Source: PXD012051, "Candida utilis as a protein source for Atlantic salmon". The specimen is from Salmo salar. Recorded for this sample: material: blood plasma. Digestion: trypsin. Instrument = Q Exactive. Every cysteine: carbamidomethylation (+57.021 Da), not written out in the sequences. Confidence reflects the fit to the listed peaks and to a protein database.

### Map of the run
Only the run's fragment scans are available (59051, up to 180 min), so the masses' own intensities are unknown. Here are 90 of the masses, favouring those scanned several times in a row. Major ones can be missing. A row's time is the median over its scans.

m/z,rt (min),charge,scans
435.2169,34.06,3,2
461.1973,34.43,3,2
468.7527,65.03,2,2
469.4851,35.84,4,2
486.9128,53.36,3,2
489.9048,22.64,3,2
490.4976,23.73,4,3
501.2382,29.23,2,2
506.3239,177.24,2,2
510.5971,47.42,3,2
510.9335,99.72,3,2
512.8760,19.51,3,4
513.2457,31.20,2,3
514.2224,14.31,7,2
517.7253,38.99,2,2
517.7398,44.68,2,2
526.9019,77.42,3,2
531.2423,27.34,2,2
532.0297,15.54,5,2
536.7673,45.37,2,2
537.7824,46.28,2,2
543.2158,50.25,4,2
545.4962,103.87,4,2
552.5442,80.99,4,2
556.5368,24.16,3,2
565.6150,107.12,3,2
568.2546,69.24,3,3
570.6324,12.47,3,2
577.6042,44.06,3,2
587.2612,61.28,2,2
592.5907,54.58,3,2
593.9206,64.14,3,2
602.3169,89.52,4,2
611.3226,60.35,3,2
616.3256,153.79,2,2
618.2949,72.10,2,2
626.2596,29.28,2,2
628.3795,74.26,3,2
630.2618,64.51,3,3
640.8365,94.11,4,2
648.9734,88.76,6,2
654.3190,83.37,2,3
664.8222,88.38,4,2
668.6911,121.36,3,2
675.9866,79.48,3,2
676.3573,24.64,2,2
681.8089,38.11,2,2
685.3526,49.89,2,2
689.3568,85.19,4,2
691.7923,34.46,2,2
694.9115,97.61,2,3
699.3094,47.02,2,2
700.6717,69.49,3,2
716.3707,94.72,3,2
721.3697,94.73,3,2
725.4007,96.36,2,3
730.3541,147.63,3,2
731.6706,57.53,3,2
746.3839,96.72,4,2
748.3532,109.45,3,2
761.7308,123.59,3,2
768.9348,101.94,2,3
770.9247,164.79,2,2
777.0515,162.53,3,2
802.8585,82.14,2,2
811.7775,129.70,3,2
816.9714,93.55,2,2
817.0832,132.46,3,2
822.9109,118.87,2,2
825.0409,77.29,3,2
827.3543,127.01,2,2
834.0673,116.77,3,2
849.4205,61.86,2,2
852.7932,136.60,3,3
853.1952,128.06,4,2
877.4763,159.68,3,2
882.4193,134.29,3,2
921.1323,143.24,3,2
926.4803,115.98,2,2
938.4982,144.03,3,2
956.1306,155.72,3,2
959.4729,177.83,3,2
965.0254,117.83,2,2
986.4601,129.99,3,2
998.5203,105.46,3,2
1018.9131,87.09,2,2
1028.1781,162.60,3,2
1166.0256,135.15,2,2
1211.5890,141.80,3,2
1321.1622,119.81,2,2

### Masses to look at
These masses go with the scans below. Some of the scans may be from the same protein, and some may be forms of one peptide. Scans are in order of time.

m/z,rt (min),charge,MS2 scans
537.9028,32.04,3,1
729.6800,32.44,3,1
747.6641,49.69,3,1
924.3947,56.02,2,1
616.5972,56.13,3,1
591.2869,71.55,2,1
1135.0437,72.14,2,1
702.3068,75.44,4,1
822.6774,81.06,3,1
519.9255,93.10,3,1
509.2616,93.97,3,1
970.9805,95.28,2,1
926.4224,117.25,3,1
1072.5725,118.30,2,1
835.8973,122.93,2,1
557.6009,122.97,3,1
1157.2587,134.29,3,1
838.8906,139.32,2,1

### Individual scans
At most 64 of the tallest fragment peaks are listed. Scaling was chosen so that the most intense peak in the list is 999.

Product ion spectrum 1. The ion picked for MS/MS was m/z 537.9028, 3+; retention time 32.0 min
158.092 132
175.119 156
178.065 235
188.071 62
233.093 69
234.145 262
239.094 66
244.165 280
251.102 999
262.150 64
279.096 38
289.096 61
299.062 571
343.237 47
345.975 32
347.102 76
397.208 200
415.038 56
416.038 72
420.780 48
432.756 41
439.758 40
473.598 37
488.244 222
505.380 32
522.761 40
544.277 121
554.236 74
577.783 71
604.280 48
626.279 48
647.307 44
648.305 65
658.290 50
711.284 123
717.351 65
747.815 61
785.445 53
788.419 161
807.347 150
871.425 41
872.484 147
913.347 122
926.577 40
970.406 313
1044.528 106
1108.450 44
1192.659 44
Interpreted peaks:
234.145 y2
397.208 y3
544.277 y4
522.761 y9++
279.096 b2
577.783 y10-H2O++
658.290 y11-NH3++
251.102 a2
Interpretation: DYCQGNSNKFYSK at M+1 [85%]

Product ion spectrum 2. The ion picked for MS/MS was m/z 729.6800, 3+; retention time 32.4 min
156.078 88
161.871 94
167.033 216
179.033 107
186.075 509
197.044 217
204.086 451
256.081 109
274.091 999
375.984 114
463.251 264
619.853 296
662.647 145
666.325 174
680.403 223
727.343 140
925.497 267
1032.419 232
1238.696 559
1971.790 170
Interpreted peaks: no assignments
Interpretation: none found

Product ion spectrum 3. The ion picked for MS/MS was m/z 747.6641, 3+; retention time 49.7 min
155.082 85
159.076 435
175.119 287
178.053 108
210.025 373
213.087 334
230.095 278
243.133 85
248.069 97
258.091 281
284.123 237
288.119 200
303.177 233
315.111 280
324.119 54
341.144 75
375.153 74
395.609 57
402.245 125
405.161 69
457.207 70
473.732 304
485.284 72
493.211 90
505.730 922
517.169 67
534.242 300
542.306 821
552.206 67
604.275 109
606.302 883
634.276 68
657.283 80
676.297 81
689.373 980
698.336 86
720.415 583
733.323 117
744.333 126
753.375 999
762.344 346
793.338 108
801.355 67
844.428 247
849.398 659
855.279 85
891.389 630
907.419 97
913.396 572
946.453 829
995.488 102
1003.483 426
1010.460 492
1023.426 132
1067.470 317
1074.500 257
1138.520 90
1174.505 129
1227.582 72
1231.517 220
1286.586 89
Interpreted peaks:
175.119 y1
303.177 y2
402.245 y3
606.302 y5
753.375 y6
913.396 y7
457.207 y7++
1010.460 y8
505.730 y8++
1067.470 y9
534.242 y9++
1138.520 y10
159.076 b2
288.119 b3
375.153 b4
762.344 b7
891.389 b8
1174.505 b11
1231.517 b12
485.284 y4-CH4SO
542.306 y5-CH4SO
689.373 y6-CH4SO
849.398 y7-CH4SO
946.453 y8-CH4SO
473.732 y8-CH4SO++
1003.483 y9-CH4SO
1286.586 y12-CH4SO
517.169 b5-H2O
744.333 b7-H2O
155.082 int. GP
213.087 int. PD
230.095 int. PC-CO
248.069 int. SC
258.091 int. PC
284.123 int. PDA
315.111 int. GPC
341.144 int. PDAG
405.161 int. PCF
Interpretation: SAESCKVEPDAGPCFGM[Oxidation]VQR [99%]

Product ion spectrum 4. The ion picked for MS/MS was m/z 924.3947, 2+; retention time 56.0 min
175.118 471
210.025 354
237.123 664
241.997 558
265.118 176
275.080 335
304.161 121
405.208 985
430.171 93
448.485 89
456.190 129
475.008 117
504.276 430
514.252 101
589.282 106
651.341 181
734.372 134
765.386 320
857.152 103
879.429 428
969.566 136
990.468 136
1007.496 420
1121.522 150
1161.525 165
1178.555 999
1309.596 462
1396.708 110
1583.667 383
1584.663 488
Interpreted peaks:
175.118 y1
304.161 y2
405.208 y3
504.276 y4
651.341 y5
765.386 y6
879.429 y7
1007.496 y8
1121.522 y9
1178.555 y10
1309.596 y11
1583.667 y14
265.118 b2
990.468 y8-NH3
1161.525 y10-NH3
237.123 a2
275.080 int. GGC
1584.663 y14 M+1
Interpretation: TYGGCMGNQNNFVTER [99%]

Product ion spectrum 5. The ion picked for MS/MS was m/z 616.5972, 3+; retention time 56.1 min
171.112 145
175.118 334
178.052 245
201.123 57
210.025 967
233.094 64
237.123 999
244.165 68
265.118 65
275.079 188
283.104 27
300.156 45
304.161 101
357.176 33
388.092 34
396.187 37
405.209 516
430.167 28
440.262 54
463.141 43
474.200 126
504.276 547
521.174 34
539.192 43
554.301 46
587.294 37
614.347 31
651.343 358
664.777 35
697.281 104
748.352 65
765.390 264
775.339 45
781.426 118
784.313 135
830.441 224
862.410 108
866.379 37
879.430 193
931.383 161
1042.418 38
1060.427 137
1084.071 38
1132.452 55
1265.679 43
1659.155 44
Same neutral mass as scan 4, at another charge and at about the same time. The peaks in common include scan 4's b2, y1, y2, y3, y4, y5, y6 and y7.
Interpreted peaks:
175.118 y1
304.161 y2
405.209 y3
504.276 y4
651.343 y5
765.390 y6
879.430 y7
265.118 b2
539.192 b5
862.410 y7-NH3
521.174 b5-H2O
237.123 a2
201.123 int. VT
275.079 int. GGC
463.141 int. CMGN
Interpretation: TYGGCMGNQNNFVTER [99%]

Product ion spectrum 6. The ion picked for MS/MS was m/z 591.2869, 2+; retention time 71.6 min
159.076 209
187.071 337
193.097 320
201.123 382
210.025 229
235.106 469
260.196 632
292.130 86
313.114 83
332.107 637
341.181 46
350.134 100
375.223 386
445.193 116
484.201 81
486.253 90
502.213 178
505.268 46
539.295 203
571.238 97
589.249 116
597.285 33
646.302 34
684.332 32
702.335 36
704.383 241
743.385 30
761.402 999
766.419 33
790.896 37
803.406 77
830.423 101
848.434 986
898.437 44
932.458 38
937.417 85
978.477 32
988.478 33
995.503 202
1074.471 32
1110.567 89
Interpreted peaks:
260.196 y2
375.223 y3
704.383 y6
761.402 y7
848.434 y8
995.503 y9
187.071 b2
486.253 y4-H2O
743.385 y7-H2O
830.423 y8-H2O
978.477 y9-NH3
159.076 a2
201.123 int. IS
235.106 int. FS
292.130 int. FSG
332.107 int. SED
350.134 int. DFS
445.193 int. ISED
Interpretation: ADFSGISEDLK [99%]

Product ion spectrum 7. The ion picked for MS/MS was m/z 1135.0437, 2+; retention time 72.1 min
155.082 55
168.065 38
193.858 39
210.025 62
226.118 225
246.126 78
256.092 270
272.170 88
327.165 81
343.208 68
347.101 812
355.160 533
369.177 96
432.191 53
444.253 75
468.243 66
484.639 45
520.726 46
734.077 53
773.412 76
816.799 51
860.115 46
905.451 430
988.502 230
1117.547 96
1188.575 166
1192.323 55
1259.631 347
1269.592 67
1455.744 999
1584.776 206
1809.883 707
Interpreted peaks:
272.170 y2
343.208 y3
444.253 y4
773.412 y7
988.502 y9
1117.547 y10
1188.575 y11
1259.631 y12
1455.744 y14
1584.776 y15
1809.883 y18
905.451 y18++
347.101 b3
155.082 int. PG
226.118 int. PGA
355.160 int. PGAE
468.243 int. PVAAE
Interpretation: GECIPGAEPVAAESQSEITAPR [99%]

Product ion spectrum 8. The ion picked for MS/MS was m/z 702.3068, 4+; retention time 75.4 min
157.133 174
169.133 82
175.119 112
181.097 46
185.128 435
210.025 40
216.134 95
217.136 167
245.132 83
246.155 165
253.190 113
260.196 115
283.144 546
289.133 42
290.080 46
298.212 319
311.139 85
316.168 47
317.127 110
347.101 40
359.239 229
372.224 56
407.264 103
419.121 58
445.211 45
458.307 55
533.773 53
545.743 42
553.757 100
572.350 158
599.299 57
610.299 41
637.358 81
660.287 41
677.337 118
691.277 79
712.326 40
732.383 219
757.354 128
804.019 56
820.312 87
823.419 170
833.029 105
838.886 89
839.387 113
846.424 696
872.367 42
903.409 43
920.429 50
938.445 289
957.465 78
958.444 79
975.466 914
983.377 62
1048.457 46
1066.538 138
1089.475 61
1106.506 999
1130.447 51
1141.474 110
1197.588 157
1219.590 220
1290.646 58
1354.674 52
Interpreted peaks:
260.196 y2
407.264 y3
637.358 y5
823.419 y7
938.445 y8
1066.538 y9
533.773 y9++
1197.588 y10
599.299 y10++
677.337 y12++
757.354 y13++
838.886 y14++
903.409 y15++
311.139 b2
712.326 b6
872.367 b7
1130.447 b9
920.429 y8-H2O
283.144 a2
317.127 int. CGV
347.101 int. GEC
419.121 int. ECE
839.387 y14++ M+1
Interpretation: FYSKGECEEYCGVMKDGETEFLK [99%]
Apparently also in the isolation window: LAIMENCNVLAR (2+), giving y1 175.119, b2 185.128, y2 246.155, b3 298.212, y3 359.239, y4 458.307, y5 572.350, y6 732.383, y7 846.424, y8 975.466, y9 1106.506, y10 1219.590

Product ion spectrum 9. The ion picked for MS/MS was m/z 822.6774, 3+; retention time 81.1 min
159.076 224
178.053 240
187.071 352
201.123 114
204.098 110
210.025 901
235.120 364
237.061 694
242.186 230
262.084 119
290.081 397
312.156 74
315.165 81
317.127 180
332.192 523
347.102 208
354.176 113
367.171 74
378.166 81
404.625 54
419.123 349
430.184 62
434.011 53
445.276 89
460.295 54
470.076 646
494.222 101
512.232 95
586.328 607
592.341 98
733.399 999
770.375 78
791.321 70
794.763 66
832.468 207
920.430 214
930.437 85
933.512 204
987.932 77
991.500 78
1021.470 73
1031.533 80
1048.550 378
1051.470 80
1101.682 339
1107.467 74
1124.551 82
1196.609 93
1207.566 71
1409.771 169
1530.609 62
Interpreted peaks:
204.098 y2
332.192 y3
445.276 y4
592.341 y5
187.071 b2
347.102 b3
315.165 y3-NH3
1051.470 y18-H2O++
159.076 a2
Interpretation: GECEEYCGVMKDGETEFLKAN [90%]

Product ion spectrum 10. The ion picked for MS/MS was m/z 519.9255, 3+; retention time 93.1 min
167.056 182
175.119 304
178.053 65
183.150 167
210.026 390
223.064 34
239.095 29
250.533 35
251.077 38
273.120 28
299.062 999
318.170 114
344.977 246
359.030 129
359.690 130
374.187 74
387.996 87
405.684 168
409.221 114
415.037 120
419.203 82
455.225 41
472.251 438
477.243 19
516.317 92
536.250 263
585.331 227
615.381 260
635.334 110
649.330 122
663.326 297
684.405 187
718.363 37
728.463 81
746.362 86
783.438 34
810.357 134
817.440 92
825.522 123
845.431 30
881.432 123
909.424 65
Interpreted peaks:
175.119 y1
536.250 y4
649.330 y5
419.203 b3
663.326 b5
810.357 b6
405.684 b6++
909.424 b7
455.225 b7++
273.120 y2-NH3
472.251 y4-CH4SO
684.405 y6-CH4SO
746.362 b6-CH4SO
845.431 b7-CH4SO
635.334 a5
881.432 a7
Interpretation: FDRPFM[Oxidation]VIVM[Oxidation]DR [99%]

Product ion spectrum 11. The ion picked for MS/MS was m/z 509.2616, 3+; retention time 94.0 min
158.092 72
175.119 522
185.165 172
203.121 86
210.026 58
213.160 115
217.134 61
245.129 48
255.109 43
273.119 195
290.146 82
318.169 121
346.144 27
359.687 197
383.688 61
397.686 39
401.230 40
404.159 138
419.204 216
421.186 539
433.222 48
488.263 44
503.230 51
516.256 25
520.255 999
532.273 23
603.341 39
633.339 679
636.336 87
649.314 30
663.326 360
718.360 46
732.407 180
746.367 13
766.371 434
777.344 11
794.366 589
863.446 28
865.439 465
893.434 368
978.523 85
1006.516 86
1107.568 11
Against scan 10, the neutral mass is about 31.99 Da lighter. The peaks in common include scan 10's b3, b5 and y1.
Interpreted peaks:
175.119 y1
290.146 y2
421.186 y3
520.255 y4
633.339 y5
732.407 y6
863.446 y7
1107.568 y9
419.204 b3
516.256 b4
663.326 b5
794.366 b6
397.686 b6++
893.434 b7
1006.516 b8
158.092 y1-NH3
273.119 y2-NH3
404.159 y3-NH3
503.230 y4-NH3
777.344 b6-NH3
488.263 a4
766.371 a6
865.439 a7
978.523 a8
185.165 int. VI-CO
213.160 int. VI
217.134 int. PF-CO
245.129 int. PF
346.144 int. VMD
401.230 int. RPF
532.273 int. RPFM
Interpretation: FDRPFMVIVMDR [99%]

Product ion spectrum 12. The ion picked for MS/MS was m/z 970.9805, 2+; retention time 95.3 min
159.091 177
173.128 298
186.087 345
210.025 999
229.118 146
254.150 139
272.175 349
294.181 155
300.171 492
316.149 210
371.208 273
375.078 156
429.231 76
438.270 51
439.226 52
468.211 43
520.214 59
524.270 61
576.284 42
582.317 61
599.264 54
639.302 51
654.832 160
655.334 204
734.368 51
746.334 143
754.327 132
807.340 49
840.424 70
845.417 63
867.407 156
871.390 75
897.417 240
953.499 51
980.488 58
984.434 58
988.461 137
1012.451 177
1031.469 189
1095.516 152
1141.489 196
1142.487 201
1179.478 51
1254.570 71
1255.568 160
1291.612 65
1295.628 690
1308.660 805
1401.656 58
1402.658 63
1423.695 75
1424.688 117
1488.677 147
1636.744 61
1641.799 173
Interpreted peaks:
438.270 y3
840.424 y6
953.499 y7
1308.660 y11
654.832 y11++
1423.695 y12
1641.799 y14
300.171 b2
371.208 b3
988.461 b9
1291.612 y11-NH3
272.175 a2
159.091 immonium W
655.334 y11++ M+1
1424.688 y12 M+1
Interpretation: IWAFDPNSGLCLEYKK [90%]

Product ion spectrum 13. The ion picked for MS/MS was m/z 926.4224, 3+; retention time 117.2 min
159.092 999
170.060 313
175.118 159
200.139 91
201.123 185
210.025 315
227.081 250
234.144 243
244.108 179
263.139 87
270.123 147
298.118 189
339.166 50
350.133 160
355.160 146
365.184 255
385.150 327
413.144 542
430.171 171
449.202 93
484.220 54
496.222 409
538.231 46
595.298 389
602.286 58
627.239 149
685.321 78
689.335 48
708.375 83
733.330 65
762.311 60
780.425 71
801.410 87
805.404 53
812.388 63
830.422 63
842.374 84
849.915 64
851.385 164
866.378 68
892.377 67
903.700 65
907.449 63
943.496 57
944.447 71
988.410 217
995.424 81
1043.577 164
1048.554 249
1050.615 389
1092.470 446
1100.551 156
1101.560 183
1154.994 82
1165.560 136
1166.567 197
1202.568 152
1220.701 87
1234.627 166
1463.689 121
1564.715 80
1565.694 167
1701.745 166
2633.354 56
Interpreted peaks:
234.144 y2
365.184 y3
496.222 y4
595.298 y5
708.375 y6
1564.715 y13
1701.745 y14
851.385 y14++
244.108 b2
430.171 b4
842.374 y14-H2O++
1165.560 y20-H2O++
350.133 int. DAY
449.202 int. VDAY
159.092 immonium W
Interpretation: WGADVDAYVVHTNYDEYAIVMMSK [90%]

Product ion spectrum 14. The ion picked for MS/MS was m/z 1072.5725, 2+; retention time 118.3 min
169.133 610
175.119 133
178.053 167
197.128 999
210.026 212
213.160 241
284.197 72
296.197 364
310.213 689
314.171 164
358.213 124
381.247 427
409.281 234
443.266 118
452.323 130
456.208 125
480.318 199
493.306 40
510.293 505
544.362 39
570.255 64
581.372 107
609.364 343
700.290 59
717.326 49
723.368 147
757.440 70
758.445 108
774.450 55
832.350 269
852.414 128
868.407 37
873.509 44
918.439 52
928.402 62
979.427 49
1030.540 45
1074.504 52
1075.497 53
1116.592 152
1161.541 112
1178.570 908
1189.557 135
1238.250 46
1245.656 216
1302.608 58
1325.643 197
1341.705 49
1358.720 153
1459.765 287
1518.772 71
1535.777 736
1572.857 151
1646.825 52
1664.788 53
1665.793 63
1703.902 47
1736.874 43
Interpreted peaks:
723.368 y6
852.414 y7
1178.570 y10
1325.643 y11
1535.777 y13
197.128 b2
296.197 b3
409.281 b4
480.318 b5
609.364 b6
1161.541 y10-NH3
1518.772 b14-NH3
169.133 a2
452.323 a5
213.160 int. VL
284.197 int. VLA
310.213 int. PVL
314.171 int. LAE
358.213 int. PLF
381.247 int. PVLA
456.208 int. PTQE
510.293 int. PVLAE
570.255 int. PTQEN
717.326 int. PTQENF
Interpretation: VPVLAEPLFPTQENFDLSK [99%]

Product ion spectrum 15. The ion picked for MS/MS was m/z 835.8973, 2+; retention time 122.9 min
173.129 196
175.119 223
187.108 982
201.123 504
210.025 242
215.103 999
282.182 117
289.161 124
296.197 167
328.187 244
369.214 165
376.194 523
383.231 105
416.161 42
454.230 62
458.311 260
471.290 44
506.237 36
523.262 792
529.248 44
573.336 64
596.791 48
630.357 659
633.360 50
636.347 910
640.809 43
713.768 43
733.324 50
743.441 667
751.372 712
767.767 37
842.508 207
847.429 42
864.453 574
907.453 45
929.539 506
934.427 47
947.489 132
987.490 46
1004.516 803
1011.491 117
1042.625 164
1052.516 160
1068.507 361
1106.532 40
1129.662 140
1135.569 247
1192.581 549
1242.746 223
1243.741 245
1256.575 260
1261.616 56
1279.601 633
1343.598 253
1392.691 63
Interpreted peaks:
175.119 y1
289.161 y2
376.194 y3
523.262 y4
636.347 y5
751.372 y6
864.453 y7
1011.491 y8
1068.507 y9
1256.575 y11
1343.598 y12
215.103 b2
328.187 b3
506.237 y4-NH3
847.429 y7-NH3
947.489 y8-CH4SO
1004.516 y9-CH4SO
1192.581 y11-CH4SO
1279.601 y12-CH4SO
1392.691 y13-CH4SO
454.230 b5-H2O
187.108 a2
173.129 int. LS-CO
201.123 int. LS
Interpretation: DVLSGMGM[Oxidation]LDIFSNR [85%] or DVLSGM[Oxidation]GMLDIFSNR [10%]
The fragments leave the site open.

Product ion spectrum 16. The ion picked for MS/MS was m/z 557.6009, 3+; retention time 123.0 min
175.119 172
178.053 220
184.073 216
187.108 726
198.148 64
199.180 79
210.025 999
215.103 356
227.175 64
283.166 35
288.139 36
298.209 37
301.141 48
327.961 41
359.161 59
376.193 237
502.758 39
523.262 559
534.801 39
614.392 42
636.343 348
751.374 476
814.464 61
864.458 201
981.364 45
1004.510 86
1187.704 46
Interpreted peaks:
175.119 y1
376.193 y3
523.262 y4
636.343 y5
751.374 y6
864.458 y7
215.103 b2
1004.510 y9-CH4SO
187.108 a2
Interpretation: DVLSGMGM[Oxidation]LDIFSNR [50%] or DVLSGM[Oxidation]GMLDIFSNR [50%]
The fragments leave the site open.

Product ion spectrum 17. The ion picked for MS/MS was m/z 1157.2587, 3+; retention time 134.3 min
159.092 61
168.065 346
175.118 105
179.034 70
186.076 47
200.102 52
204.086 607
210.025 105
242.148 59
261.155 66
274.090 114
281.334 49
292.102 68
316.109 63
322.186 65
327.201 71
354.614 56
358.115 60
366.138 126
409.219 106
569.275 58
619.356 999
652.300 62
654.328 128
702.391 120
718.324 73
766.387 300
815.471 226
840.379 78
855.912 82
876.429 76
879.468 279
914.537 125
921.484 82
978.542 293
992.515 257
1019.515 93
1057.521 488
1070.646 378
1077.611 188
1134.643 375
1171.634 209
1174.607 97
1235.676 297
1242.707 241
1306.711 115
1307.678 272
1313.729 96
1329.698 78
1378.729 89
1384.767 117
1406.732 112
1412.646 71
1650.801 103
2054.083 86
Interpreted peaks:
175.118 y1
322.186 y2
409.219 y3
619.356 y5
766.387 y6
879.468 y7
978.542 y8
1077.611 y9
1134.643 y10
1235.676 y11
1306.711 y12
921.484 b9
992.515 b10
1307.678 b13
654.328 b13++
1406.732 b14
1650.801 b16
702.391 y6-CH4SO
815.471 y7-CH4SO
1174.607 b12-H2O
1378.729 a14
200.102 int. QA
Interpretation: VAVSEVAHQASLDVDEAGATAAAATGVVLM[Oxidation]PLSFR [90%]

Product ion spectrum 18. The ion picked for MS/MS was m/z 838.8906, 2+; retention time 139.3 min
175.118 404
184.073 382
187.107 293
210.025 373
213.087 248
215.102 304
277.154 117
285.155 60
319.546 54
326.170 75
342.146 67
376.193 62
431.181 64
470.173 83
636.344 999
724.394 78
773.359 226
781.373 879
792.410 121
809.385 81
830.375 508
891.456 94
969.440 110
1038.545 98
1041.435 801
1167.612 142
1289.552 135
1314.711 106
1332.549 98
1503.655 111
Interpreted peaks:
175.118 y1
376.193 y3
636.344 y5
773.359 y6
781.373 y14++
215.102 b2
1041.435 b10
187.107 a2
830.375 p-NH3++
Interpretation: DVLSGMGMLDIFSNR with a sodium ion in place of a proton (+21.982 Da) (unlocalised) [40%]

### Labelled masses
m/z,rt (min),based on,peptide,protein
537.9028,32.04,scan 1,DYCQGNSNKFYSK at M+1,AMBP
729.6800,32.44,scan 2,unassigned,-
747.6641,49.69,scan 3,SAESCKVEPDAGPCFGM[Oxidation]VQR,AMBP
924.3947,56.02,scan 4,TYGGCMGNQNNFVTER,AMBP
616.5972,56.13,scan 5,TYGGCMGNQNNFVTER,AMBP
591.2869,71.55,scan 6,ADFSGISEDLK,Thyroxine-binding globulin (A0A1S3NL72)
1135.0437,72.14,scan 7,GECIPGAEPVAAESQSEITAPR,AMBP
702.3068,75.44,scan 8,FYSKGECEEYCGVMKDGETEFLK,AMBP
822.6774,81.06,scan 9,GECEEYCGVMKDGETEFLKAN,AMBP
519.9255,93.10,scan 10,FDRPFM[Oxidation]VIVM[Oxidation]DR,Thyroxine-binding globulin (A0A1S3NL72)
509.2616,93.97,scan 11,FDRPFMVIVMDR,Thyroxine-binding globulin (A0A1S3NL72)
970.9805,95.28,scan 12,IWAFDPNSGLCLEYKK,AMBP
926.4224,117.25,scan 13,WGADVDAYVVHTNYDEYAIVMMSK,AMBP
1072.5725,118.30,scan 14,VPVLAEPLFPTQENFDLSK,AMBP
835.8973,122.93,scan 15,DVLSGMGM[Oxidation]LDIFSNR (site uncertain),Thyroxine-binding globulin (A0A1S3NL72)
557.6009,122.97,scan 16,DVLSGMGM[Oxidation]LDIFSNR (site uncertain),Thyroxine-binding globulin (A0A1S3NL72)
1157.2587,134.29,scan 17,VAVSEVAHQASLDVDEAGATAAAATGVVLM[Oxidation]PLSFR,Thyroxine-binding globulin (A0A1S3NL72)
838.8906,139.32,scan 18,DVLSGMGMLDIFSNR + a sodium ion in place of a proton (+21.982 Da) (site open) (only a guess),"Thyroxine-binding globulin (A0A1S3NL72), if the peptide is right"

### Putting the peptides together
- Scans 1, 3, 4, 5, 7, 8, 9, 12, 13 and 14: 9 peptides of Protein AMBP (AMBP, B5XD04). These scans cover residues 20-38, 113-136, 185-206, 233-252, 266-281 and 308-357 of its 357 residues.
- Scans 6, 10, 11, 15, 16 and 17: 4 peptides of Thyroxine-binding globulin (LOC106580072, A0A1S3NL72). These scans cover residues 343-403 and 410-421 of its 438 residues. Scan 18 may belong here too.